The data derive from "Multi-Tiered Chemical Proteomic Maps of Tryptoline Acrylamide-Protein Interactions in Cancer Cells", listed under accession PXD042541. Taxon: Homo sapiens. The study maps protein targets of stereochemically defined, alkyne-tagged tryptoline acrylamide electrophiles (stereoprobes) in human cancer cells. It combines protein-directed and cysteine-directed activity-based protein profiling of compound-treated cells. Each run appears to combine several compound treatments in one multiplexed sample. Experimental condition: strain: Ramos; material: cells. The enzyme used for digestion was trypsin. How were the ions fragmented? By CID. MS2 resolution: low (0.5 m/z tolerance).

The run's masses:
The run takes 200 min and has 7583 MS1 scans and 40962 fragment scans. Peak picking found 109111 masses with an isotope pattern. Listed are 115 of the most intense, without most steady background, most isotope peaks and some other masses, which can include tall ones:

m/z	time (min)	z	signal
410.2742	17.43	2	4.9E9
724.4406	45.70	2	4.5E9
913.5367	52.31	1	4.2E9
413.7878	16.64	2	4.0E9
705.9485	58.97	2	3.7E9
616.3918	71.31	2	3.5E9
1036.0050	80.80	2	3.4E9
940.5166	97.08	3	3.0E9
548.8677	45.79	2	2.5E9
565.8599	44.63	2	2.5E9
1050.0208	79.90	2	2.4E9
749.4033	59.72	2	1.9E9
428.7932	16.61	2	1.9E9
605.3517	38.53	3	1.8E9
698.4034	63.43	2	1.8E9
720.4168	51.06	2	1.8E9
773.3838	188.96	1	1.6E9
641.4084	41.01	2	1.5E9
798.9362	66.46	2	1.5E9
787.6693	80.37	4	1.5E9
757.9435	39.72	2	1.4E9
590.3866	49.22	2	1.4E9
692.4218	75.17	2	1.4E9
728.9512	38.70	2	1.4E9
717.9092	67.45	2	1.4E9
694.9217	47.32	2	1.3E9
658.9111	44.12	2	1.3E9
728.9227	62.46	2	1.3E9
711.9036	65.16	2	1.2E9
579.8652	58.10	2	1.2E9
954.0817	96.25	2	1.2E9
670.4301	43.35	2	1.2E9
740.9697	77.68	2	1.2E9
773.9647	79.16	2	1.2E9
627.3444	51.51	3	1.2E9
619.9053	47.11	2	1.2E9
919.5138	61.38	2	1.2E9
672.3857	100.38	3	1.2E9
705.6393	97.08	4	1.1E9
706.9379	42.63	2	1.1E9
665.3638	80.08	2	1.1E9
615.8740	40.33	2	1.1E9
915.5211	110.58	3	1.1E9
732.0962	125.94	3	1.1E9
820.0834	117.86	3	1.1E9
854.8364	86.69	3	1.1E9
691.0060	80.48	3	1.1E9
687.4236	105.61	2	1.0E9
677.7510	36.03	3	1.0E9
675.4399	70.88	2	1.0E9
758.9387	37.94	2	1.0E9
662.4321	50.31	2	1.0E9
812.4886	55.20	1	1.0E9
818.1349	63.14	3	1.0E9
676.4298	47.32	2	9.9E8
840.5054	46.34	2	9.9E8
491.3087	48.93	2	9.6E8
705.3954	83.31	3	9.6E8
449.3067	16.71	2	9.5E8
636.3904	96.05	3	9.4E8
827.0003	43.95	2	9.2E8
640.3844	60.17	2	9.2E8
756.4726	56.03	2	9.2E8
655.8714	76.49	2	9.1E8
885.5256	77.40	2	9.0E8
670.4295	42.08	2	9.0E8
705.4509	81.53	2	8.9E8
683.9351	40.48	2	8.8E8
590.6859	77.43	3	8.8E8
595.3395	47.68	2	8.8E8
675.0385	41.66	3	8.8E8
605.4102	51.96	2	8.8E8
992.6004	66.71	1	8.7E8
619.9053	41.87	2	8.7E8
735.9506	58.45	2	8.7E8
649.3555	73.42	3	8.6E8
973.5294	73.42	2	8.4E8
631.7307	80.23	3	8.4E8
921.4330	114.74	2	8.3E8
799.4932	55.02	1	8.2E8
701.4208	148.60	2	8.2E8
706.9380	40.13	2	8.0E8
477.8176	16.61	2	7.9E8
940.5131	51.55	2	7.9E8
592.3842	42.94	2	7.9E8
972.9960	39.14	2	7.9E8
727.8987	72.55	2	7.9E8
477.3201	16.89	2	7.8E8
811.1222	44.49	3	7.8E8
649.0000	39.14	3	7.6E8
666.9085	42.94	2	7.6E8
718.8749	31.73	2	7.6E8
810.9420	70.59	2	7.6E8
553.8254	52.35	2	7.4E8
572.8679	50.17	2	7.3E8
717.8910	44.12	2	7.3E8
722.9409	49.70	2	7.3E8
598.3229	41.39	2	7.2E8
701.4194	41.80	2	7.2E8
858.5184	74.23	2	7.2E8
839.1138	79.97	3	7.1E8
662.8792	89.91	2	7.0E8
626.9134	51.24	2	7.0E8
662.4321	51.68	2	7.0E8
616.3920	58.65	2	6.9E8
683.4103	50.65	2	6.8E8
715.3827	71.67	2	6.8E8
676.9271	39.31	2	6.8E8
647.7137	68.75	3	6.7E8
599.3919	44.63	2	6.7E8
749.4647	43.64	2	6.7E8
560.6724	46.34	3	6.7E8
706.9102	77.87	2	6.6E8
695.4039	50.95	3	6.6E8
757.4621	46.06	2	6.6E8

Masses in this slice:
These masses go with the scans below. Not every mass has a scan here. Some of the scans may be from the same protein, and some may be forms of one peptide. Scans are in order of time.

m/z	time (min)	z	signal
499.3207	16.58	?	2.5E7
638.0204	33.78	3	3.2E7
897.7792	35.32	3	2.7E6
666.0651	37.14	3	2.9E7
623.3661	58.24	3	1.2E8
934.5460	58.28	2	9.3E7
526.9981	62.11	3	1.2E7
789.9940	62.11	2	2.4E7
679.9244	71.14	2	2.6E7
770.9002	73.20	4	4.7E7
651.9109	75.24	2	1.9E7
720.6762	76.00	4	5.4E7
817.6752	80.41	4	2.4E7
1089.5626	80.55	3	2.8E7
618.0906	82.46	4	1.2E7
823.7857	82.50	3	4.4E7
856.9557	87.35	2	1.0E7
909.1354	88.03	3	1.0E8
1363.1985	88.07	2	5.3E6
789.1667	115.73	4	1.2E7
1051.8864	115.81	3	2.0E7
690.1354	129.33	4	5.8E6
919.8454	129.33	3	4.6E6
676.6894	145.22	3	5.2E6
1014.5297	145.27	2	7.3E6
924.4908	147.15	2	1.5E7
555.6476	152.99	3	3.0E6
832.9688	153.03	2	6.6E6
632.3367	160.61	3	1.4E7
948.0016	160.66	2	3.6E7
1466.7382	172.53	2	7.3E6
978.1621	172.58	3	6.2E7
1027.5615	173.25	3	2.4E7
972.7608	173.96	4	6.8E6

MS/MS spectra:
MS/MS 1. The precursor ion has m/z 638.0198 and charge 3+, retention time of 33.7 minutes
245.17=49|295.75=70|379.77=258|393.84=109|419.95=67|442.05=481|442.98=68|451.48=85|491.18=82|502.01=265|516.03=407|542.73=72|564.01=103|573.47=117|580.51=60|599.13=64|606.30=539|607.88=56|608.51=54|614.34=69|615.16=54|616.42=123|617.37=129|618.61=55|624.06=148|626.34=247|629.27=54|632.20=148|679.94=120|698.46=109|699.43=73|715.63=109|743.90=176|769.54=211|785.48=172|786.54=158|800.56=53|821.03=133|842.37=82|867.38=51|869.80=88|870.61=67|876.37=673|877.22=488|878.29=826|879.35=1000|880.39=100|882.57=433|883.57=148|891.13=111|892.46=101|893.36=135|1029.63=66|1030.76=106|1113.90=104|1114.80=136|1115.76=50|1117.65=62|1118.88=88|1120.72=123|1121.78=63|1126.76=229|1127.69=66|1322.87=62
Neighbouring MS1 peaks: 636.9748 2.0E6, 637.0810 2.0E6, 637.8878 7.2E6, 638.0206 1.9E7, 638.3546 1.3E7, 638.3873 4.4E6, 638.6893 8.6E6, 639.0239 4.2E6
Match: (tmtpro)-REPVPFPSGSAGPGPR
Est. probability: 0.99
Other contenders: none found
What each peak is:
| m/z | ion |
|---|---|
| 698.46 | y8+ |
| 785.48 | y9+ +S |
| 882.57 | y10+ +P |
| 442.05 | y10++ |
| 1029.63 | y11+ +F |
| 1126.76 | y12+ +P |
| 564.01 | y12++ |
| 1322.87 | y14+ +PV |
| 295.75 | b2++ +(tmtpro)-RE |
| 1030.76 | b6+ |
| 607.88 | b8++ +PS |
| 679.94 | b10++ +GS |
| 715.63 | b11++ +A |
| 743.90 | b12++ +G |
| 821.03 | b14++ +PG |
| 869.80 | b15++ +P |
| 573.47 | b2-NH3+ |
| 769.54 | b4-NH3+ |
| 599.13 | b8-H2O++ |
| 632.20 | prec-H2O+++ |

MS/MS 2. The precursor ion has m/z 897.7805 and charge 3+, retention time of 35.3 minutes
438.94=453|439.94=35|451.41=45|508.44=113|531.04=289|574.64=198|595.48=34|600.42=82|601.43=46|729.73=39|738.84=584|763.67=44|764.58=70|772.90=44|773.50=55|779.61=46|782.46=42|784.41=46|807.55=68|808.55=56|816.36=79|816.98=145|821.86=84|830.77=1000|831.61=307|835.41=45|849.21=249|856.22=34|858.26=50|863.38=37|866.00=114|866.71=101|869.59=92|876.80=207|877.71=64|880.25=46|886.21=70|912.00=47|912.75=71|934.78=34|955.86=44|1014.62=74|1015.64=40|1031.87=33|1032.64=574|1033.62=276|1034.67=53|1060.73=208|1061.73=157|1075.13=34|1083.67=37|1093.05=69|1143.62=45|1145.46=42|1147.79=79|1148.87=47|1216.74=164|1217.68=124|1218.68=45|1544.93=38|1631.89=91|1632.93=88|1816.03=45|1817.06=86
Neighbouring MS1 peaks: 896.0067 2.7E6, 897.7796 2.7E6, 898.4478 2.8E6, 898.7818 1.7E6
Match: (tmtpro)-STDSSSYPSPC(cam)ASPSPPSSGK(tmtpro)
Est. probability: 0.99
Other contenders: none found
What each peak is:
| m/z | ion |
|---|---|
| 451.41 | y1+ +K(tmtpro) |
| 508.44 | y2+ +G |
| 595.48 | y3+ +S |
| 779.61 | y5+ +PS |
| 876.80 | y6+ +P |
| 438.94 | y6++ |
| 1060.73 | y8+ +PS |
| 531.04 | y8++ |
| 1147.79 | y9+ +S |
| 574.64 | y9++ |
| 738.84 | y12++ +PC(cam)A |
| 830.77 | y14++ +PS |
| 955.86 | y16++ +SY |
| 782.46 | b5+ |
| 869.59 | b6+ +S |
| 1032.64 | b7+ +Y |
| 1216.74 | b9+ +PS |
| 1631.89 | b13+ |
| 1816.03 | b15+ +PS |
| 821.86 | y14-H2O++ |
| 1014.62 | b7-H2O+ |
| 807.55 | b13-H2O++ |
| 856.22 | b14-H2O++ |
| 1083.67 | b19-H2O++ |
| 877.71 | y6+ isotope |
| 1015.64 | b7-H2O+ isotope |
| 1033.62 | b7+ isotope |
| 1061.73 | y8+ isotope |
| 1148.87 | y9+ isotope |
| 1217.68 | b9+ isotope |
| 1632.93 | b13+ isotope |

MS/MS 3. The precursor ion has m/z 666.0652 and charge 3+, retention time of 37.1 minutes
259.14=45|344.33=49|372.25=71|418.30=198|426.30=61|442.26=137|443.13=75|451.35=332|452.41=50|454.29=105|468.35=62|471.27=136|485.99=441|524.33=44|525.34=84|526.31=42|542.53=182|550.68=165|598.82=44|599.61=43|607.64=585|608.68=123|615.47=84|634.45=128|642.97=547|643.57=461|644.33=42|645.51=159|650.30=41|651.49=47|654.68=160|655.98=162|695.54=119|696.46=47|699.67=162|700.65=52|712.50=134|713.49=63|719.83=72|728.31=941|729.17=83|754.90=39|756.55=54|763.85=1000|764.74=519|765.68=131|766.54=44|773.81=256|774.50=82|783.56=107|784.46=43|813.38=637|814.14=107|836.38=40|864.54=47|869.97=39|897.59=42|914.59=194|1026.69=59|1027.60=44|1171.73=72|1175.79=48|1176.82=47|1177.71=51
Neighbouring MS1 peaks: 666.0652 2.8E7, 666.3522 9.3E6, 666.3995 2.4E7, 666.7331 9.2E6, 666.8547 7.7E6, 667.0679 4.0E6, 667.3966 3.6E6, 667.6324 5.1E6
Match: SGNIVAGIANESK(tmtpro)K(tmtpro)
Est. probability: 0.99
Other contenders: none found
What each peak is:
| m/z | ion |
|---|---|
| 451.35 | y1+ +K(tmtpro) |
| 550.68 | y4++ +ESK(tmtpro) |
| 607.64 | y5++ +N |
| 642.97 | y6++ +A |
| 699.67 | y7++ +I |
| 728.31 | y8++ +G |
| 763.85 | y9++ +A |
| 813.38 | y10++ +V |
| 259.14 | b3+ +SGN |
| 372.25 | b4+ +I |
| 471.27 | b5+ +V |
| 712.50 | b8+ +AGI |
| 783.56 | b9+ +A |
| 897.59 | b10+ +N |
| 1026.69 | b11+ +E |
| 773.81 | b13++ +SK(tmtpro) |
| 454.29 | b5-NH3+ |
| 524.33 | b6-H2O+ |
| 525.34 | b6-NH3+ |
| 485.99 | y8+++ or y3++ |
| 542.53 | b6+ or y10+++ |
| 452.41 | y1+ isotope |
| 713.49 | b8+ isotope |
| 784.46 | b9+ isotope |
| 1027.60 | b11+ isotope |

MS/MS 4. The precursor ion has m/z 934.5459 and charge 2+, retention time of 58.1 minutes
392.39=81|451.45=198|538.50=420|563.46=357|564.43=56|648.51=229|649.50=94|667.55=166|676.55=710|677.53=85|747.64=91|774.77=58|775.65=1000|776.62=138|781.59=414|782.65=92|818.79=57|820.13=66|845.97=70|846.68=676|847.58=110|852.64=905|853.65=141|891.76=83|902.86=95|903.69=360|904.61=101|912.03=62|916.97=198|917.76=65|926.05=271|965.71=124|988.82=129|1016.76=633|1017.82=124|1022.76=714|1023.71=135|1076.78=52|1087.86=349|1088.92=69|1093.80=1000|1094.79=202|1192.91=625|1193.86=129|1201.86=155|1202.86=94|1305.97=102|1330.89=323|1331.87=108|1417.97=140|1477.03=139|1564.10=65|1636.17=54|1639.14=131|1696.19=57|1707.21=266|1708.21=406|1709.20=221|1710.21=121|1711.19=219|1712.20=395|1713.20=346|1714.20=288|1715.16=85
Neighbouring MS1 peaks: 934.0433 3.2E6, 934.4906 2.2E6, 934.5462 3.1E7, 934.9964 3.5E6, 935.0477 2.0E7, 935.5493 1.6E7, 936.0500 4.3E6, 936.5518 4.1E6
Match: (tmtpro)-SGNIVAGIANESK(tmtpro)
Est. probability: 0.99
Other contenders: none found
What each peak is:
| m/z | ion |
|---|---|
| 451.45 | y1+ +K(tmtpro) |
| 538.50 | y2+ +S |
| 667.55 | y3+ +E |
| 781.59 | y4+ +N |
| 852.64 | y5+ +A |
| 965.71 | y6+ +I |
| 1022.76 | y7+ +G |
| 1093.80 | y8+ +A |
| 1192.91 | y9+ +V |
| 1305.97 | y10+ +I |
| 1477.03 | y12+ +GN |
| 392.39 | b1+ +(tmtpro)-S |
| 563.46 | b3+ +GN |
| 676.55 | b4+ +I |
| 775.65 | b5+ +V |
| 846.68 | b6+ +A |
| 903.69 | b7+ +G |
| 1016.76 | b8+ +I |
| 1087.86 | b9+ +A |
| 1201.86 | b10+ +N |
| 1330.89 | b11+ +E |
| 1417.97 | b12+ +S |
| 1076.78 | y8-NH3+ |
| 648.51 | a4+ |
| 747.64 | a5+ |
| 818.79 | a6+ |
| 564.43 | b3+ isotope |
| 677.53 | b4+ isotope |
| 776.62 | b5+ isotope |
| 782.65 | y4+ isotope |
| 847.58 | b6+ isotope |
| 853.65 | y5+ isotope |
| 904.61 | b7+ isotope |
| 1017.82 | b8+ isotope |
| 1023.71 | y7+ isotope |
| 1088.92 | b9+ isotope |
| 1094.79 | y8+ isotope |
| 1193.86 | y9+ isotope |
| 1202.86 | b10+ isotope |
| 1331.87 | b11+ isotope |

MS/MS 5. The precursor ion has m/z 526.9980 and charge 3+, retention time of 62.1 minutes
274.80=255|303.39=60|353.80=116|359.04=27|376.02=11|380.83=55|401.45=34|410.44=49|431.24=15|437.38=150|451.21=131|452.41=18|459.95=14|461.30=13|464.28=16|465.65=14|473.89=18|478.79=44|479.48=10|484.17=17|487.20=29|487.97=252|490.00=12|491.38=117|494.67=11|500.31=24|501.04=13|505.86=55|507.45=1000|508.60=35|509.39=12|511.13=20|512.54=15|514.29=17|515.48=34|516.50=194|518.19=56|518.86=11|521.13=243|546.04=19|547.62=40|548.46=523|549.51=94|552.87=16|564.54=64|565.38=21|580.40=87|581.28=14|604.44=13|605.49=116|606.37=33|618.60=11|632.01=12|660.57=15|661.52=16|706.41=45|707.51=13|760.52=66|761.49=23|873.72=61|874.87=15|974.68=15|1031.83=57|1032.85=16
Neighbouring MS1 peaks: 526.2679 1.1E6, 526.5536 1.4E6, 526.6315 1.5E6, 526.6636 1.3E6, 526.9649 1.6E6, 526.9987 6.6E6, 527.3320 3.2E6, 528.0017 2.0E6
Match: (tmtpro)-ENLVLTGPK(tmtpro)
Est. probability: 0.99
Other contenders: none found
What each peak is:
| m/z | ion |
|---|---|
| 548.46 | y2+ +PK(tmtpro) |
| 605.49 | y3+ +G |
| 303.39 | y3++ |
| 706.41 | y4+ +T |
| 353.80 | y4++ |
| 410.44 | y5++ +L |
| 760.52 | b4+ |
| 380.83 | b4++ |
| 873.72 | b5+ +L |
| 437.38 | b5++ |
| 487.97 | b6++ +T |
| 401.45 | y5-H2O++ |
| 274.80 | y2++ or b2++ |
| 451.21 | y1+ or y6-H2O++ |
| 507.45 | b7-H2O++ or y7-H2O++ |
| 516.50 | y7++ or b7++ |
| 521.13 | prec-H2O+++ |
| 549.51 | y2+ isotope |
| 606.37 | y3+ isotope |
| 707.51 | y4+ isotope |
| 761.49 | b4+ isotope |
| 874.87 | b5+ isotope |

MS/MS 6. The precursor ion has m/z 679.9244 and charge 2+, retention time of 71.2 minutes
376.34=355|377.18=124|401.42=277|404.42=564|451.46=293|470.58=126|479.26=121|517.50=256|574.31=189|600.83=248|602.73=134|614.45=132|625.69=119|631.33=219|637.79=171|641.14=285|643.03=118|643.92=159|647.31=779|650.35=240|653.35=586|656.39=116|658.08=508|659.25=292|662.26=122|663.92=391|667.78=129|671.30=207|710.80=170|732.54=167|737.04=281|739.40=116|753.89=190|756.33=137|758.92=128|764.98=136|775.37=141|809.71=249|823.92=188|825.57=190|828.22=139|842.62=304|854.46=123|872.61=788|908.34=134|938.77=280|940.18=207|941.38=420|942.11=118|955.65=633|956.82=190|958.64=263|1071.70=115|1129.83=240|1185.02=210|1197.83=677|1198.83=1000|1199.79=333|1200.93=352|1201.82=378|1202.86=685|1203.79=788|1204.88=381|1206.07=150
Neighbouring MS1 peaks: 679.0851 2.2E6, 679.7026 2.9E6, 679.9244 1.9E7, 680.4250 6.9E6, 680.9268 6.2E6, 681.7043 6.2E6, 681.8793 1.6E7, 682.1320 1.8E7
Match: (tmtpro)-VINTPEILR
Est. probability: 0.99
Other contenders: none found
What each peak is:
| m/z | ion |
|---|---|
| 401.42 | y3+ +ILR |
| 842.62 | y7+ |
| 955.65 | y8+ +I |
| 404.42 | b1+ +(tmtpro)-V |
| 517.50 | b2+ +I |
| 732.54 | b4+ +NT |
| 958.64 | b6+ +PE |
| 1071.70 | b7+ +I |
| 825.57 | y7-NH3+ |
| 614.45 | b3-NH3+ |
| 376.34 | a1+ |
| 671.30 | prec-H2O++ |
| 956.82 | y8+ isotope |

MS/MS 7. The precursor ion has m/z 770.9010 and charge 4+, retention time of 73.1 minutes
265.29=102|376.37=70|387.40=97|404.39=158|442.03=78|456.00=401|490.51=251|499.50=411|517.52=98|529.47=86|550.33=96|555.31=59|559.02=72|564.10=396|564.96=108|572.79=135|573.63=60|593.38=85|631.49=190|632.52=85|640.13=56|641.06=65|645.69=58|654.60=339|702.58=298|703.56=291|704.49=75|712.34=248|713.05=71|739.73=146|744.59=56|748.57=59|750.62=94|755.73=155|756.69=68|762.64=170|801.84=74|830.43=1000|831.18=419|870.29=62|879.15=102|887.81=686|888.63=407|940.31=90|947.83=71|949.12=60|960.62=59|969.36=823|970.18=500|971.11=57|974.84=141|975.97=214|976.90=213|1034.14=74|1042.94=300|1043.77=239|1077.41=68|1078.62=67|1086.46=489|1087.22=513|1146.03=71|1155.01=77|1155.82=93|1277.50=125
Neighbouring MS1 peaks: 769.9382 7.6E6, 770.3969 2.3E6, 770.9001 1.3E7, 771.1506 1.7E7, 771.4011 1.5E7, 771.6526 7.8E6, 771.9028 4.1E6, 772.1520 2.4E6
Match: no confident match

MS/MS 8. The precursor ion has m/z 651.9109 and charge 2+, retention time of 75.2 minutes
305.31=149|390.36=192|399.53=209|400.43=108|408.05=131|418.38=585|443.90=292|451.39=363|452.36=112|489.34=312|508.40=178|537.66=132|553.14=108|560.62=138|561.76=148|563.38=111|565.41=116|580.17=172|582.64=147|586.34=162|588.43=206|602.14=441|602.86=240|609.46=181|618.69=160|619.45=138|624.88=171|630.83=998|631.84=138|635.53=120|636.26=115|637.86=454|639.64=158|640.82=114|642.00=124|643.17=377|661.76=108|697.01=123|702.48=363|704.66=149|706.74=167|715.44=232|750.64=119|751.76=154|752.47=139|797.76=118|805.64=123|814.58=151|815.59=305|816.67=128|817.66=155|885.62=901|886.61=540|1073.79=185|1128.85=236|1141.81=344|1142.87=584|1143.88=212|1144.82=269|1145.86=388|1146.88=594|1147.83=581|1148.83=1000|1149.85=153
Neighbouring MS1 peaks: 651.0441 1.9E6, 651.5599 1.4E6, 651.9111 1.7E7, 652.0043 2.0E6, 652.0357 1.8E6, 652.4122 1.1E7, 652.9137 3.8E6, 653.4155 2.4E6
Match: (tmtpro)-IAVNIALER
Est. probability: 0.99
Other contenders: none found
What each peak is:
| m/z | ion |
|---|---|
| 715.44 | y6+ |
| 814.58 | y7+ +V |
| 885.62 | y8+ +A |
| 418.38 | b1+ +(tmtpro)-I |
| 489.34 | b2+ +A |
| 588.43 | b3+ +V |
| 702.48 | b4+ +N |
| 815.59 | b5+ +I |
| 1128.85 | b8+ +ALE |
| 390.36 | a1+ |
| 643.17 | prec-H2O++ |
| 816.67 | b5+ isotope |

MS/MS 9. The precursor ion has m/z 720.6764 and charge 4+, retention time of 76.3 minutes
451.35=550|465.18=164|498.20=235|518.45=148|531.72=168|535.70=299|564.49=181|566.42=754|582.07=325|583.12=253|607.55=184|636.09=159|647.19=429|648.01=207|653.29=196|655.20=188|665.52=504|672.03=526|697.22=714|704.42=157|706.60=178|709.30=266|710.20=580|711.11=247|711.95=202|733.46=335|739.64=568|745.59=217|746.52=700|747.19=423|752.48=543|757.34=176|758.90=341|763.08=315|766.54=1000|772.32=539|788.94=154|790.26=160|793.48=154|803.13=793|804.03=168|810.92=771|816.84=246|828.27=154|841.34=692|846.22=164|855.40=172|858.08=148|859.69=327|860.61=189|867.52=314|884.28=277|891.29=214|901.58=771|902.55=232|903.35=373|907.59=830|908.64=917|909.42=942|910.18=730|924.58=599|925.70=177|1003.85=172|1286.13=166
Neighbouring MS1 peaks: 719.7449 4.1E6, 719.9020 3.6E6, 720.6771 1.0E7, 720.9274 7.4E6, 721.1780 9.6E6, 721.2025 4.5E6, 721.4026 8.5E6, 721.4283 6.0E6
Match: (tmtpro)-GLQK(tmtpro)EEVVLLTHGDSVDK(tmtpro)
Est. probability: 0.99
Other contenders: none found
What each peak is:
| m/z | ion |
|---|---|
| 451.35 | y1+ +K(tmtpro) |
| 566.42 | y2+ +D |
| 665.52 | y3+ +V |
| 752.48 | y4+ +S |
| 867.52 | y5+ +D |
| 924.58 | y6+ +G |
| 582.07 | y8++ +TH |
| 518.45 | b4++ |
| 697.22 | b7++ +EEV |
| 746.52 | b8++ +V |
| 803.13 | b9++ +L |
| 859.69 | b10++ +L |
| 672.03 | b13+++ +THG |
| 710.20 | b14+++ +D |
| 772.32 | b16+++ +SV |
| 925.70 | y6+ isotope |

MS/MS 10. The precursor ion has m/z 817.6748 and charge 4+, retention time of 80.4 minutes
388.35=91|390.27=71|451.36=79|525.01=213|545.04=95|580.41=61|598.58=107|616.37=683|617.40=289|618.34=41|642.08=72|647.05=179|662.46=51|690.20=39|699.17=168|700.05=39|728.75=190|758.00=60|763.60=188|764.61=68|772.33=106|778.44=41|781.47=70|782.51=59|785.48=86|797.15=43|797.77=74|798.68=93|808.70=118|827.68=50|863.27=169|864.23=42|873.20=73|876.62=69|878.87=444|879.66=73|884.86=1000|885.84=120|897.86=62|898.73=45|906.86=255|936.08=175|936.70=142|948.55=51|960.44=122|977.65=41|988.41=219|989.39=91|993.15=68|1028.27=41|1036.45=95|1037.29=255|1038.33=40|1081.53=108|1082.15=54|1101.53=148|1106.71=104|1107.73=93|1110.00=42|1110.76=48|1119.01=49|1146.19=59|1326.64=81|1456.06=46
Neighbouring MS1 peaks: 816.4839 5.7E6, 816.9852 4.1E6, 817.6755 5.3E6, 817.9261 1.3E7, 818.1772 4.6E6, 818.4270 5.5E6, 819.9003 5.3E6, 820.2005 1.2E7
Match: (tmtpro)-QQTTLTEWYSAQENSFK(tmtpro)PESQR selected as M+1
Est. probability: 0.85
Other contenders: (tmtpro)-QQTTLTEWYSAQEN(deam)SFK(tmtpro)PESQR (prob. 0.10)
The 1 Da shift has two readings: isotope or deamidation.
What each peak is under the best match:
| m/z | ion |
|---|---|
| 390.27 | y3+ +SQR |
| 616.37 | y5+ +PE |
| 525.01 | y6++ +K(tmtpro) |
| 598.58 | y7++ +F |
| 642.08 | y8++ +S |
| 699.17 | y9++ +N |
| 827.68 | y11++ +QE |
| 863.27 | y12++ +A |
| 906.86 | y13++ +S |
| 988.41 | y14++ +Y |
| 1081.53 | y15++ +W |
| 662.46 | b3+ +(tmtpro)-QQT |
| 763.60 | b4+ +T |
| 876.62 | b5+ +L |
| 977.65 | b6+ +T |
| 1106.71 | b7+ +E |
| 647.05 | b8++ +W |
| 728.75 | b9++ +Y |
| 936.08 | b13++ |
| 993.15 | b14++ +N |
| 1036.45 | b15++ +S |
| 1326.64 | b17++ +FK(tmtpro) |
| 798.68 | b11-H2O++ |
| 617.40 | y5+ isotope |
| 764.61 | b4+ isotope |

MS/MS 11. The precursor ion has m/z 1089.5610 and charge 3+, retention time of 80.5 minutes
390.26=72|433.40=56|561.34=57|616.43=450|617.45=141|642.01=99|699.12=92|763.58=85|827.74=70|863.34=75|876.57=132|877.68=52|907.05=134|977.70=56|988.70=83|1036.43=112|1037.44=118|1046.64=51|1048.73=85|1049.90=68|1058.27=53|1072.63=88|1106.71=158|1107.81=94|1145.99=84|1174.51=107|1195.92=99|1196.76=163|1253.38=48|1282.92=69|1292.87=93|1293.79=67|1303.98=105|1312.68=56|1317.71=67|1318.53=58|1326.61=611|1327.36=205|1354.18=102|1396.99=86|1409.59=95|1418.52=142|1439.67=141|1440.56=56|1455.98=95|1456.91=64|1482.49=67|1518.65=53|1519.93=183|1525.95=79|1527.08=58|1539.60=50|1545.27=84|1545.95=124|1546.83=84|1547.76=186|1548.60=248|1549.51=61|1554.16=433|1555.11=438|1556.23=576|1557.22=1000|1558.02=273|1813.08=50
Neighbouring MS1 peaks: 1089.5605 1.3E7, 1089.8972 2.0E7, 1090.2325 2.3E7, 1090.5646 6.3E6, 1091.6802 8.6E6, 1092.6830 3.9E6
Match: (tmtpro)-QQTTLTEWYSAQENSFK(tmtpro)PESQR
Est. probability: 0.99
Other contenders: none found
What each peak is:
| m/z | ion |
|---|---|
| 390.26 | y3+ +SQR |
| 616.43 | y5+ +PE |
| 1048.73 | y6+ +K(tmtpro) |
| 1195.92 | y7+ +F |
| 1282.92 | y8+ +S |
| 642.01 | y8++ |
| 1396.99 | y9+ +N |
| 699.12 | y9++ |
| 1525.95 | y10+ +E |
| 827.74 | y11++ +Q |
| 1145.99 | y16++ |
| 433.40 | b1+ +(tmtpro)-Q |
| 561.34 | b2+ +Q |
| 763.58 | b4+ +TT |
| 876.57 | b5+ +L |
| 977.70 | b6+ +T |
| 1106.71 | b7+ +E |
| 1292.87 | b8+ +W |
| 1455.98 | b9+ +Y |
| 1036.43 | b15++ |
| 1326.61 | b17++ +FK(tmtpro) |
| 1439.67 | b19++ +PE |
| 617.45 | y5+ isotope |
| 877.68 | b5+ isotope |
| 1049.90 | y6+ isotope |
| 1107.81 | b7+ isotope |
| 1293.79 | b8+ isotope |
| 1456.91 | b9+ isotope |
| 1527.08 | y10+ isotope |

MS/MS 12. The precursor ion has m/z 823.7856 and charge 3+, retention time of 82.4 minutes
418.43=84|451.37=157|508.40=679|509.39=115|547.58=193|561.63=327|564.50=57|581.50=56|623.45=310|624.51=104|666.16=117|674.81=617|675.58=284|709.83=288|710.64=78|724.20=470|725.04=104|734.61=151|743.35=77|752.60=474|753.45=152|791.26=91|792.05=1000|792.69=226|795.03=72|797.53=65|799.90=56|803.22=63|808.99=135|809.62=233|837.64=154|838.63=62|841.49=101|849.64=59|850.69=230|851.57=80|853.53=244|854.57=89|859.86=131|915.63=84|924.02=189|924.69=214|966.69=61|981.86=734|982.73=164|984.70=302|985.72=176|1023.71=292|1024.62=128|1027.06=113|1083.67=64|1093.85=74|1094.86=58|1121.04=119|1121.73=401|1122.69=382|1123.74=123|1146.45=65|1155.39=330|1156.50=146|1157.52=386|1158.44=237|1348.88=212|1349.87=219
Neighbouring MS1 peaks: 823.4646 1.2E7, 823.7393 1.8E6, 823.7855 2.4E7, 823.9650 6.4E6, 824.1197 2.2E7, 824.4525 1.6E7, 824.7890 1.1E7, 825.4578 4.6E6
Match: (tmtpro)-LYGAQFHPEVGLTEN(deam)GK(tmtpro)
Est. probability: 0.99
Other contenders: none found
What each peak is:
| m/z | ion |
|---|---|
| 451.37 | y1+ +K(tmtpro) |
| 508.40 | y2+ +G |
| 623.45 | y3+ +N(deam) |
| 853.53 | y5+ +TE |
| 1023.71 | y7+ +GL |
| 1348.88 | y10+ +PEV |
| 418.43 | b1+ +(tmtpro)-L |
| 581.50 | b2+ +Y |
| 837.64 | b5+ +GAQ |
| 984.70 | b6+ +F |
| 1121.73 | b7+ +H |
| 561.63 | b7++ |
| 724.20 | b10++ +PEV |
| 808.99 | b12++ +GL |
| 859.86 | b13++ +T |
| 924.02 | b14++ +E |
| 981.86 | b15++ +N(deam) |
| 564.50 | b2-NH3+ |
| 850.69 | b13-H2O++ |
| 674.81 | b9++ or y10++ |
| 734.61 | y11-H2O++ or y4-H2O+ |
| 752.60 | y4+ or b11++ |
| 509.39 | y2+ isotope |
| 624.51 | y3+ isotope |
| 838.63 | b5+ isotope |
| 854.57 | y5+ isotope |
| 985.72 | b6+ isotope |
| 1024.62 | y7+ isotope |
| 1349.87 | y10+ isotope |

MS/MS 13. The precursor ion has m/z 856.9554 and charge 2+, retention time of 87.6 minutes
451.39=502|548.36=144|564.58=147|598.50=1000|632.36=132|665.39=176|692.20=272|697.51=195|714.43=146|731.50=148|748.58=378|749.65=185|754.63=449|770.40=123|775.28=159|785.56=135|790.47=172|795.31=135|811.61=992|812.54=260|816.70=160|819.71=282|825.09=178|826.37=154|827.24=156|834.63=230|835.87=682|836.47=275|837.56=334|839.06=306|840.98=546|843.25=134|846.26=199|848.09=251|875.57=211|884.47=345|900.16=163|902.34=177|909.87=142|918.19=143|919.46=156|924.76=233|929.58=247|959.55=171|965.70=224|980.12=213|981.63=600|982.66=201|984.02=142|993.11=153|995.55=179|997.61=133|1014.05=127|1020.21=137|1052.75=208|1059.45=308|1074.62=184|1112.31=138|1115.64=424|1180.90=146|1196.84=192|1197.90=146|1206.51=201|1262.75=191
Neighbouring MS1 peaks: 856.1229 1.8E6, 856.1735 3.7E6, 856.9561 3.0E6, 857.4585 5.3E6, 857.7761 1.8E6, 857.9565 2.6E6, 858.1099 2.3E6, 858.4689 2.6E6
Match: SQDWGSAGLGGVFK(tmtpro)
Est. probability: 0.99
Other contenders: none found
What each peak is:
| m/z | ion |
|---|---|
| 451.39 | y1+ +K(tmtpro) |
| 598.50 | y2+ +F |
| 697.51 | y3+ +V |
| 754.63 | y4+ +G |
| 811.61 | y5+ +G |
| 924.76 | y6+ +L |
| 981.63 | y7+ +G |
| 1052.75 | y8+ +A |
| 1196.84 | y10+ +GS |
| 692.20 | y11++ +W |
| 959.55 | b10+ |
| 1115.64 | b12+ +GV |
| 1262.75 | b13+ +F |
| 714.43 | b7-H2O+ |
| 884.47 | b9-H2O+ |
| 848.09 | prec-H2O++ |
| 812.54 | y5+ isotope |
| 982.66 | y7+ isotope |
| 1197.90 | y10+ isotope |

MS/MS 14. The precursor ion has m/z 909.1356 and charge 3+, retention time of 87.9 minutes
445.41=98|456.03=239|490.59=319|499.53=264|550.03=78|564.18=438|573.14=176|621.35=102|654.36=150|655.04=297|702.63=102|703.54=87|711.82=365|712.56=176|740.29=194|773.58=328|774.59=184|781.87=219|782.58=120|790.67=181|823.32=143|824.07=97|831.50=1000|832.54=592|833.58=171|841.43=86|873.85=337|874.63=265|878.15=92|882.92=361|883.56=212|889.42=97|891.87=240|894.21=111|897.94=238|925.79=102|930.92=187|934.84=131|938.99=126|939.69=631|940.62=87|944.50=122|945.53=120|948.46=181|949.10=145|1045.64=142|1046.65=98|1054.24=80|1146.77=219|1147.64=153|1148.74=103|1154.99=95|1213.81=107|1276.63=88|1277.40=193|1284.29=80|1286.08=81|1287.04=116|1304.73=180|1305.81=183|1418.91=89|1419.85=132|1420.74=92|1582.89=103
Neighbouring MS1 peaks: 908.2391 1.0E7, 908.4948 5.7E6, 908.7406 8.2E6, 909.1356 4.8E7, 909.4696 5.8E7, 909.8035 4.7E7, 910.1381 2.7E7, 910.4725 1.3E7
Match: (tmtpro)-VINAAHSFYNGTTTLPISDEDR
Est. probability: 0.99
Other contenders: none found
What each peak is:
| m/z | ion |
|---|---|
| 621.35 | y5+ |
| 831.50 | y7+ +PI |
| 944.50 | y8+ +L |
| 1045.64 | y9+ +T |
| 1146.77 | y10+ +T |
| 1304.73 | y12+ +GT |
| 1418.91 | y13+ +N |
| 702.63 | b4+ |
| 773.58 | b5+ +A |
| 456.03 | b6++ +H |
| 573.14 | b8++ +SF |
| 654.36 | b9++ +Y |
| 711.82 | b10++ +N |
| 740.29 | b11++ +G |
| 790.67 | b12++ +T |
| 841.43 | b13++ +T |
| 891.87 | b14++ +T |
| 948.46 | b15++ +L |
| 1276.63 | b21++ |
| 499.53 | b7++ or b2-H2O+ |
| 774.59 | b5+ isotope |
| 832.54 | y7+ isotope |
| 1046.65 | y9+ isotope |
| 1147.64 | y10+ isotope |
| 1305.81 | y12+ isotope |

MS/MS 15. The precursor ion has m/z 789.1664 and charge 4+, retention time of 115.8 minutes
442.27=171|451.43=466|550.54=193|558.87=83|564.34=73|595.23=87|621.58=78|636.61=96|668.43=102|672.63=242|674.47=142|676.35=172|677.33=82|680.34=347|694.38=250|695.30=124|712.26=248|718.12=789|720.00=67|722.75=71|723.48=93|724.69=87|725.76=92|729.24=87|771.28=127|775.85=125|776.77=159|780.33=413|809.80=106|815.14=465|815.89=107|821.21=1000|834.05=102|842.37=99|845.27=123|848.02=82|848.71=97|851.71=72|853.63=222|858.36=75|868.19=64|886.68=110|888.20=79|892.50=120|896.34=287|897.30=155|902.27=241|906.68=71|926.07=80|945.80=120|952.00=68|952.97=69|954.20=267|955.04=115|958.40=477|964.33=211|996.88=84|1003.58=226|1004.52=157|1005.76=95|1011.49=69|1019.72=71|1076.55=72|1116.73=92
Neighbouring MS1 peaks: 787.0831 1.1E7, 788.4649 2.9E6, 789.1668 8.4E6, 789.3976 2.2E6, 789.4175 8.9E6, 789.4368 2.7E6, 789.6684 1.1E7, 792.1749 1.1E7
Match: TYNTDVPLVLMNSFNTDEDTK(tmtpro)K(tmtpro)
Est. probability: 0.99
Other contenders: none found
What each peak is:
| m/z | ion |
|---|---|
| 451.43 | y1+ +K(tmtpro) |
| 780.33 | y8++ |
| 954.20 | y11++ +NSF |
| 636.61 | y11+++ |
| 680.34 | y12+++ +M |
| 718.12 | y13+++ +L |
| 821.21 | y16+++ +PLV |
| 892.50 | y18+++ +DV |
| 926.07 | y19+++ +T |
| 595.23 | b5+ |
| 694.38 | b6+ +V |
| 1003.58 | b9+ +PLV |
| 1116.73 | b10+ +L |
| 676.35 | b6-H2O+ |
| 672.63 | y6++ or b12-H2O++ |
| 677.33 | b6-H2O+ isotope |
| 695.30 | b6+ isotope |
| 1004.52 | b9+ isotope |

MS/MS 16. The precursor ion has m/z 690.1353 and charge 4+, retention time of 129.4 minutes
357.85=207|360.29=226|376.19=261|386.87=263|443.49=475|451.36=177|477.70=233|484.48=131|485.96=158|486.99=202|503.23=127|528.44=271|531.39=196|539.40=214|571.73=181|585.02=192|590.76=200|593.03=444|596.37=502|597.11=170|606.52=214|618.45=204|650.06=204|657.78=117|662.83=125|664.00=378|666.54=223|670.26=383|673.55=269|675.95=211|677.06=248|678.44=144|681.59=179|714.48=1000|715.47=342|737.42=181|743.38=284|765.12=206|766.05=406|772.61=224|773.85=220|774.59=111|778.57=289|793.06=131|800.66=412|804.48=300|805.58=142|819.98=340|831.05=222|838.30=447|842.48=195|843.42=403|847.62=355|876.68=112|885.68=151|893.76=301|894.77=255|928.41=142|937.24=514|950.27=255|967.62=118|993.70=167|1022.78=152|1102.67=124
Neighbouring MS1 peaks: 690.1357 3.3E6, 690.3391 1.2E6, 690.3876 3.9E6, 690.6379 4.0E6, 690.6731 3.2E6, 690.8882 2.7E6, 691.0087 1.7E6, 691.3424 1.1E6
Match: (tmtpro)-AIIAVLSTEEQSAGLQQPSGIGQR
Est. probability: 0.99
Other contenders: none found
What each peak is:
| m/z | ion |
|---|---|
| 360.29 | y3+ +GQR |
| 714.48 | y7+ |
| 842.48 | y8+ +Q |
| 485.96 | y9++ +Q |
| 606.52 | y12++ +AGL |
| 650.06 | y13++ +S |
| 778.57 | y15++ +EQ |
| 893.76 | y17++ +TE |
| 937.24 | y18++ +S |
| 993.70 | y19++ +L |
| 376.19 | b1+ +(tmtpro)-A |
| 673.55 | b4+ +IIA |
| 772.61 | b5+ +V |
| 885.68 | b6+ +L |
| 838.30 | b14++ |
| 1022.78 | b17++ +LQQ |
| 800.66 | b13-H2O++ |
| 715.47 | y7+ isotope |

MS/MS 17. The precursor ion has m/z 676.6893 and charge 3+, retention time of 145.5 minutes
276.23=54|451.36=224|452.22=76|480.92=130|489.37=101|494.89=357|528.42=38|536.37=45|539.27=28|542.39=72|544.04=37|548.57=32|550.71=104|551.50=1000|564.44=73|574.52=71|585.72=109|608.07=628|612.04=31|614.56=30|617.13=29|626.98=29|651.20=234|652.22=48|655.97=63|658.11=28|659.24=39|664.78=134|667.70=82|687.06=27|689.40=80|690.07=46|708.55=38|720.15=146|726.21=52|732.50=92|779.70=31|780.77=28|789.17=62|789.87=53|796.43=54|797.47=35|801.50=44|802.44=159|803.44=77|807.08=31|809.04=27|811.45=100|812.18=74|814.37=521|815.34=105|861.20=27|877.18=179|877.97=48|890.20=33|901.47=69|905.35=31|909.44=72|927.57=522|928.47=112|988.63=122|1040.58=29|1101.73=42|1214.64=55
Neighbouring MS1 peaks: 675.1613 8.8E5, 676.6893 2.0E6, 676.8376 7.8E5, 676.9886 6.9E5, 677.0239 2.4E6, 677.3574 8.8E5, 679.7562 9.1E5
Match: (tmtpro)-ALPTDWLIYDEMTR
Est. probability: 0.99
Other contenders: none found
What each peak is:
| m/z | ion |
|---|---|
| 276.23 | y2+ +TR |
| 536.37 | y4+ +EM |
| 651.20 | y5+ +D |
| 814.37 | y6+ +Y |
| 1040.58 | y8+ +LI |
| 489.37 | b2+ +(tmtpro)-AL |
| 802.44 | b5+ +PTD |
| 988.63 | b6+ +W |
| 494.89 | b6++ |
| 1101.73 | b7+ +L |
| 551.50 | b7++ |
| 1214.64 | b8+ +I |
| 608.07 | b8++ |
| 689.40 | b9++ +Y |
| 811.45 | b11++ +DE |
| 877.18 | b12++ +M |
| 796.43 | y6-H2O+ |
| 927.57 | b13++ or y7+ |
| 652.22 | y5+ isotope |
| 797.47 | y6-H2O+ isotope |
| 803.44 | b5+ isotope |
| 815.34 | y6+ isotope |

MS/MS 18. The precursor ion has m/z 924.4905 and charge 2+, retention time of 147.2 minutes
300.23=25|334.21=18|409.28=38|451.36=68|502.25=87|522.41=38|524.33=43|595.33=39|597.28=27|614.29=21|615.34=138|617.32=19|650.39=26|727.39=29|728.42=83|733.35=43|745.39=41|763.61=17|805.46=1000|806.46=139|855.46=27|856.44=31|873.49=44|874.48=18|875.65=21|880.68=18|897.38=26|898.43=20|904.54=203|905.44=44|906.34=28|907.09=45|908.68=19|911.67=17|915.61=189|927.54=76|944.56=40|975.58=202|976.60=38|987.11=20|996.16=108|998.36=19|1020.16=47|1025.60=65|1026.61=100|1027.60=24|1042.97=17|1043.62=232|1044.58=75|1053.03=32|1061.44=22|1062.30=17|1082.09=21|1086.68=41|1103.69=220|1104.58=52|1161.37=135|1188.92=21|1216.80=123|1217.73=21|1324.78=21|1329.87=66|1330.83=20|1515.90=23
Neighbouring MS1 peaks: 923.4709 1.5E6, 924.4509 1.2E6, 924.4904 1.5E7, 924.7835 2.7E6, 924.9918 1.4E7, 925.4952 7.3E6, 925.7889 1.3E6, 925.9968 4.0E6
Match: unassigned

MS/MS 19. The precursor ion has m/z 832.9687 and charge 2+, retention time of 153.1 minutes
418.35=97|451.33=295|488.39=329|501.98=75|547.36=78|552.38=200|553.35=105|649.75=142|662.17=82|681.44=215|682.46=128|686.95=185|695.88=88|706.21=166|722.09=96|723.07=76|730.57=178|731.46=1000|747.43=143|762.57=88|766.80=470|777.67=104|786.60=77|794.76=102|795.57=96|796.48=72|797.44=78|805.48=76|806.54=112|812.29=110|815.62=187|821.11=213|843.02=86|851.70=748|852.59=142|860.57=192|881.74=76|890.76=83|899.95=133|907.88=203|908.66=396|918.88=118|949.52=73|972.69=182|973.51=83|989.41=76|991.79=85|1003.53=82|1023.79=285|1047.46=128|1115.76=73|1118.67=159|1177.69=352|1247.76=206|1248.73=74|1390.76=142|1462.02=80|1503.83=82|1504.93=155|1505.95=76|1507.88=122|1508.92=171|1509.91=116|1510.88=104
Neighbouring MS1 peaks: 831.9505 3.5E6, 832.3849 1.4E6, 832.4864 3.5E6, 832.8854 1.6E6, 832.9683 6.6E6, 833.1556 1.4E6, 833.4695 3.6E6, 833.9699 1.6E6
Match: (tmtpro)-LEEALMADILSR
Est. probability: 0.99
Other contenders: none found
What each peak is:
| m/z | ion |
|---|---|
| 488.39 | y4+ |
| 805.48 | y7+ +MAD |
| 1118.67 | y10+ +EAL |
| 1247.76 | y11+ +E |
| 418.35 | b1+ +(tmtpro)-L |
| 547.36 | b2+ +E |
| 747.43 | b4+ +EA |
| 860.57 | b5+ +L |
| 1177.69 | b8+ +MAD |
| 1248.73 | y11+ isotope |

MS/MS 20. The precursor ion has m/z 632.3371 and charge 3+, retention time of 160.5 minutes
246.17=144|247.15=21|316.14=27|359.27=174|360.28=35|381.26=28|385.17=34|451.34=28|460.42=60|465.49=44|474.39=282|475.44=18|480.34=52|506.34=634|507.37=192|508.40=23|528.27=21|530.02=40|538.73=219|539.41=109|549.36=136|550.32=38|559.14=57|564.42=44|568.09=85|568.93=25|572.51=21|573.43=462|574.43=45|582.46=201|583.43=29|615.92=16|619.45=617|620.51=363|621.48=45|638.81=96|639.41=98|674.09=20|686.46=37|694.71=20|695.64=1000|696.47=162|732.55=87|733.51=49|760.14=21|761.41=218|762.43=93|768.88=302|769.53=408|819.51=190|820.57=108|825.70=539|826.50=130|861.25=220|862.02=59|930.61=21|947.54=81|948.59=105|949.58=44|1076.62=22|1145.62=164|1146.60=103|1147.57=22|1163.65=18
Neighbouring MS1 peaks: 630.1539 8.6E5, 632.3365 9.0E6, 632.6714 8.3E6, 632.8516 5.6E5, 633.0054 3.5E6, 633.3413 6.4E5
Match: (tmtpro)-DEPDWESLIFLAR
Est. probability: 0.99
Other contenders: none found
What each peak is:
| m/z | ion |
|---|---|
| 246.17 | y2+ +AR |
| 359.27 | y3+ +L |
| 506.34 | y4+ +F |
| 619.45 | y5+ +I |
| 732.55 | y6+ +L |
| 819.51 | y7+ +S |
| 948.59 | y8+ +E |
| 568.09 | y9++ +W |
| 674.09 | y11++ +PD |
| 549.36 | b2+ +(tmtpro)-DE |
| 761.41 | b4+ +PD |
| 947.54 | b5+ +W |
| 1076.62 | b6+ +E |
| 538.73 | b6++ |
| 1163.65 | b7+ +S |
| 582.46 | b7++ |
| 638.81 | b8++ +L |
| 695.64 | b9++ +I |
| 768.88 | b10++ +F |
| 825.70 | b11++ +L |
| 861.25 | b12++ +A |
| 930.61 | y8-H2O+ |
| 1145.62 | b7-H2O+ |
| 573.43 | b7-H2O++ |
| 686.46 | b9-H2O++ |
| 360.28 | y3+ isotope |
| 507.37 | y4+ isotope |
| 550.32 | b2+ isotope |
| 733.51 | y6+ isotope |
| 762.43 | b4+ isotope |
| 820.57 | y7+ isotope |
| 949.58 | y8+ isotope |
| 1146.60 | b7-H2O+ isotope |

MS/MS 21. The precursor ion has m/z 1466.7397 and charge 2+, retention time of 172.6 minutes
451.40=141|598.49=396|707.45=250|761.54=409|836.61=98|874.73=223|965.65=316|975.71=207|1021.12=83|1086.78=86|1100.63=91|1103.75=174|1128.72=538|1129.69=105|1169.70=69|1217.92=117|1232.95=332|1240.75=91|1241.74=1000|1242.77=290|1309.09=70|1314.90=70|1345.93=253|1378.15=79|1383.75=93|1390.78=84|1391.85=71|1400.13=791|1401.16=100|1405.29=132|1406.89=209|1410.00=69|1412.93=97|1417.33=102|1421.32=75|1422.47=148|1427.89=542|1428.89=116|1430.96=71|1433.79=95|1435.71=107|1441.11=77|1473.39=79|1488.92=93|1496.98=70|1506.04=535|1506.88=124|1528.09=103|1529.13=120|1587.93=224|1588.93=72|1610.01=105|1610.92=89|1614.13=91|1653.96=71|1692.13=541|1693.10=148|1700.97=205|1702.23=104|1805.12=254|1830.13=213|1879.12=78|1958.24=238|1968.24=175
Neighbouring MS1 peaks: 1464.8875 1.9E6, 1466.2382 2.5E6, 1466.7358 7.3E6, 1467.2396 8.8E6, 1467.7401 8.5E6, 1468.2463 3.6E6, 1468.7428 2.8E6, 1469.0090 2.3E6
Match: (tmtpro)-GETDEEYLWC(cam)IEQTLYFK(tmtpro)
Est. probability: 0.99
Other contenders: none found
What each peak is:
| m/z | ion |
|---|---|
| 451.40 | y1+ +K(tmtpro) |
| 598.49 | y2+ +F |
| 761.54 | y3+ +Y |
| 874.73 | y4+ +L |
| 975.71 | y5+ +T |
| 1103.75 | y6+ +Q |
| 1232.95 | y7+ +E |
| 1345.93 | y8+ +I |
| 1506.04 | y9+ +C(cam) |
| 1692.13 | y10+ +W |
| 1805.12 | y11+ +L |
| 1968.24 | y12+ +Y |
| 707.45 | b4+ |
| 836.61 | b5+ +E |
| 965.65 | b6+ +E |
| 1128.72 | b7+ +Y |
| 1241.74 | b8+ +L |
| 1427.89 | b9+ +W |
| 1587.93 | b10+ +C(cam) |
| 1700.97 | b11+ +I |
| 1830.13 | b12+ +E |
| 1086.78 | y6-NH3+ |
| 1488.92 | y9-NH3+ |
| 1410.00 | b9-H2O+ |
| 1100.63 | a7+ |
| 1129.69 | b7+ isotope |
| 1242.77 | b8+ isotope |
| 1428.89 | b9+ isotope |
| 1506.88 | y9+ isotope |
| 1588.93 | b10+ isotope |
| 1693.10 | y10+ isotope |

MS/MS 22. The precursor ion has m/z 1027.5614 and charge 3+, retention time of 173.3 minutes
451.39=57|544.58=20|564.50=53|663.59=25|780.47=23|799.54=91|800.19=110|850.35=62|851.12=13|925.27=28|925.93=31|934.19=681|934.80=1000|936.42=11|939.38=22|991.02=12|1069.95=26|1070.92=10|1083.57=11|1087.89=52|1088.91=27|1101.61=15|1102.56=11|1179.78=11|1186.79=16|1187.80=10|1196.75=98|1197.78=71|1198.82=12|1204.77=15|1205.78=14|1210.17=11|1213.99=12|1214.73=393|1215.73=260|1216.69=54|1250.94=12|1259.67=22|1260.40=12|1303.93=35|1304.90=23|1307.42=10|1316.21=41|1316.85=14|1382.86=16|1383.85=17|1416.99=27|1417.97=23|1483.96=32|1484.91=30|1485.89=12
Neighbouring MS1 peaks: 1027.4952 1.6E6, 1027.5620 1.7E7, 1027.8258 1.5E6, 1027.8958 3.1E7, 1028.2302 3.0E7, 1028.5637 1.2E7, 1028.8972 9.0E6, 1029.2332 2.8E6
Match: TFITSDFMTGIPATPGNEIPVEVVLK(tmtpro)
Est. probability: 0.90
Other contenders: none found
What each peak is:
| m/z | ion |
|---|---|
| 451.39 | y1+ +K(tmtpro) |
| 564.50 | y2+ +L |
| 663.59 | y3+ +V |
| 1087.89 | y7+ |
| 799.54 | y12++ |
| 850.35 | y13++ +T |
| 934.19 | y15++ +PA |
| 1416.99 | y24++ |
| 1101.61 | b10+ |
| 1214.73 | b11+ +I |
| 925.27 | y15-H2O++ |
| 1196.75 | b11-H2O+ |
| 1088.91 | y7+ isotope |
| 1102.56 | b10+ isotope |
| 1197.78 | b11-H2O+ isotope |
| 1215.73 | b11+ isotope |

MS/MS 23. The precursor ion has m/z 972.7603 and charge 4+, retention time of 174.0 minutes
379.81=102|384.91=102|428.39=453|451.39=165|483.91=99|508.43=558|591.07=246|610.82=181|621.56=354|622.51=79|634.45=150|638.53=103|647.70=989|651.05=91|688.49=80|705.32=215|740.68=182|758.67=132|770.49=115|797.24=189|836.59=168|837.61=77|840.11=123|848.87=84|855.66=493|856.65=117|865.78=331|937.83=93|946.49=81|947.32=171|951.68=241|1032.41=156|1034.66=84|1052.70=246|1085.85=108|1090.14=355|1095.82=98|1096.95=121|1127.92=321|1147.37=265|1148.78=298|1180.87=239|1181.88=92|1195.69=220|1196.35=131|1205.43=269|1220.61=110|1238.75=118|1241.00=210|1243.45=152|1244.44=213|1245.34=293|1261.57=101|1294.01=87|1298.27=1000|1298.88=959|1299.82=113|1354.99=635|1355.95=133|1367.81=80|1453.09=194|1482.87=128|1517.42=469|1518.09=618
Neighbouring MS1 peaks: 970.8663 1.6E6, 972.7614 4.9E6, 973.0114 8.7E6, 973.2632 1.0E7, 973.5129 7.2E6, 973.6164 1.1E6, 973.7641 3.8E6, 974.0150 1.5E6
Match: (tmtpro)-TIDAMDTWEDLTELGYHLADLPVEPHLGK(tmtpro)
Est. probability: 0.99
Other contenders: none found
What each peak is:
| m/z | ion |
|---|---|
| 451.39 | y1+ +K(tmtpro) |
| 508.43 | y2+ +G |
| 621.56 | y3+ +L |
| 758.67 | y4+ +H |
| 379.81 | y4++ |
| 855.66 | y5+ +P |
| 428.39 | y5++ |
| 1180.87 | y8+ +PVE |
| 591.07 | y8++ |
| 1294.01 | y9+ +L |
| 647.70 | y9++ |
| 865.78 | y13++ |
| 947.32 | y14++ +Y |
| 651.05 | y15+++ +G |
| 1032.41 | y16++ +L |
| 1096.95 | y17++ +E |
| 1147.37 | y18++ +T |
| 1261.57 | y20++ +DL |
| 946.49 | y22+++ +WE |
| 1085.85 | y26+++ |
| 634.45 | b3+ +(tmtpro)-TID |
| 836.59 | b5+ +AM |
| 951.68 | b6+ +D |
| 1052.70 | b7+ +T |
| 1238.75 | b8+ +W |
| 1367.81 | b9+ +E |
| 1482.87 | b10+ +D |
| 1148.78 | b17++ |
| 1205.43 | b18++ +L |
| 1241.00 | b19++ +A |
| 1298.27 | b20++ +D |
| 1354.99 | b21++ +L |
| 1453.09 | b23++ +PV |
| 1517.42 | b24++ +E |
| 1090.14 | b26+++ +PH |
| 1127.92 | b27+++ +L |
| 1034.66 | b7-H2O+ |
| 1220.61 | b8-H2O+ |
| 1196.35 | b18-H2O++ |
| 705.32 | y10++ or b4+ |
| 740.68 | y11++ or y4-H2O+ |
| 797.24 | y12++ or y19-H2O+++ |
| 622.51 | y3+ isotope |
| 856.65 | y5+ isotope |
| 1181.88 | y8+ isotope |

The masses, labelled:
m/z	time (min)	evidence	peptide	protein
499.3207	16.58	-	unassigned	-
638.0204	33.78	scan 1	(tmtpro)-REPVPFPSGSAGPGPR	MBD2
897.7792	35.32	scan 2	(tmtpro)-STDSSSYPSPC(cam)ASPSPPSSGK(tmtpro)	YTHDC2
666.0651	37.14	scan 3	SGNIVAGIANESK(tmtpro)K(tmtpro)	GMPS
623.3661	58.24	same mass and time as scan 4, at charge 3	(tmtpro)-SGNIVAGIANESK(tmtpro)	GMPS
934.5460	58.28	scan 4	(tmtpro)-SGNIVAGIANESK(tmtpro)	GMPS
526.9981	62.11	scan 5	(tmtpro)-ENLVLTGPK(tmtpro)	YTHDC2
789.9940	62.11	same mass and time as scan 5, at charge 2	(tmtpro)-ENLVLTGPK(tmtpro)	YTHDC2
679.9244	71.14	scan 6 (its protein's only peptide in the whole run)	(tmtpro)-VINTPEILR	ADAM19 (rests on one peptide)
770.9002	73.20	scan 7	unassigned	-
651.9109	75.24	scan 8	(tmtpro)-IAVNIALER	YTHDC2
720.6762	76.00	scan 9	(tmtpro)-GLQK(tmtpro)EEVVLLTHGDSVDK(tmtpro)	GMPS
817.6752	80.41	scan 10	(tmtpro)-QQTTLTEWYSAQENSFK(tmtpro)PESQR selected as M+1	YTHDC2
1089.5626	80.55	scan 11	(tmtpro)-QQTTLTEWYSAQENSFK(tmtpro)PESQR	YTHDC2
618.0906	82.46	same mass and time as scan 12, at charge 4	(tmtpro)-LYGAQFHPEVGLTEN(deam)GK(tmtpro)	GMPS
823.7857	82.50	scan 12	(tmtpro)-LYGAQFHPEVGLTEN(deam)GK(tmtpro)	GMPS
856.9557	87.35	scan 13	SQDWGSAGLGGVFK(tmtpro)	YTHDC2
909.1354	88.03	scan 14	(tmtpro)-VINAAHSFYNGTTTLPISDEDR	GMPS
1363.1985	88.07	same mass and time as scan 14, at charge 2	(tmtpro)-VINAAHSFYNGTTTLPISDEDR	GMPS
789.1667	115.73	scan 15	TYNTDVPLVLMNSFNTDEDTK(tmtpro)K(tmtpro)	UGP2
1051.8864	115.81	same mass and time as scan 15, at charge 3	TYNTDVPLVLMNSFNTDEDTK(tmtpro)K(tmtpro)	UGP2
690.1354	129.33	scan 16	(tmtpro)-AIIAVLSTEEQSAGLQQPSGIGQR	YTHDC2
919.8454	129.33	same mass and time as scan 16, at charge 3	(tmtpro)-AIIAVLSTEEQSAGLQQPSGIGQR	YTHDC2
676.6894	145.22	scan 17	(tmtpro)-ALPTDWLIYDEMTR	YTHDC2
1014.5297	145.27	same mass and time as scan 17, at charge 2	(tmtpro)-ALPTDWLIYDEMTR	YTHDC2
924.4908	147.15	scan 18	unassigned	-
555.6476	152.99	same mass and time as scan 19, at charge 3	(tmtpro)-LEEALMADILSR	MBD2
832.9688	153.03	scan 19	(tmtpro)-LEEALMADILSR	MBD2
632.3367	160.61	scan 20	(tmtpro)-DEPDWESLIFLAR	GMPS
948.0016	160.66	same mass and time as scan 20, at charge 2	(tmtpro)-DEPDWESLIFLAR	GMPS
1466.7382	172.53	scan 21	(tmtpro)-GETDEEYLWC(cam)IEQTLYFK(tmtpro)	AHCY
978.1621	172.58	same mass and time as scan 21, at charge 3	(tmtpro)-GETDEEYLWC(cam)IEQTLYFK(tmtpro)	AHCY
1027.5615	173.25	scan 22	TFITSDFMTGIPATPGNEIPVEVVLK(tmtpro)	GMPS
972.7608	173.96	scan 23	(tmtpro)-TIDAMDTWEDLTELGYHLADLPVEPHLGK(tmtpro)	YTHDC2

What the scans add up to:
- Scans 1 and 19: 2 peptides of Methyl-CpG-binding domain protein 2 (MBD2, Q9UBB5). These scans cover residues 124-139 and 383-394 of its 411 residues.
- Scans 2, 5, 8, 10, 11, 13, 16, 17 and 23: 8 peptides of 3'-5' RNA helicase YTHDC2 (YTHDC2, Q9H6S0). These scans cover residues 47-55, 407-428, 815-843, 989-997, 1029-1042, 1155-1178, 1255-1275 and 1357-1370 of its 1430 residues.
- Scans 3, 4, 9, 12, 14, 20 and 22: 7 peptides of GMP synthase [glutamine-hydrolyzing] (GMPS, P49915). These scans cover residues 142-159, 170-200, 296-317, 536-548 and 639-664 of its 693 residues.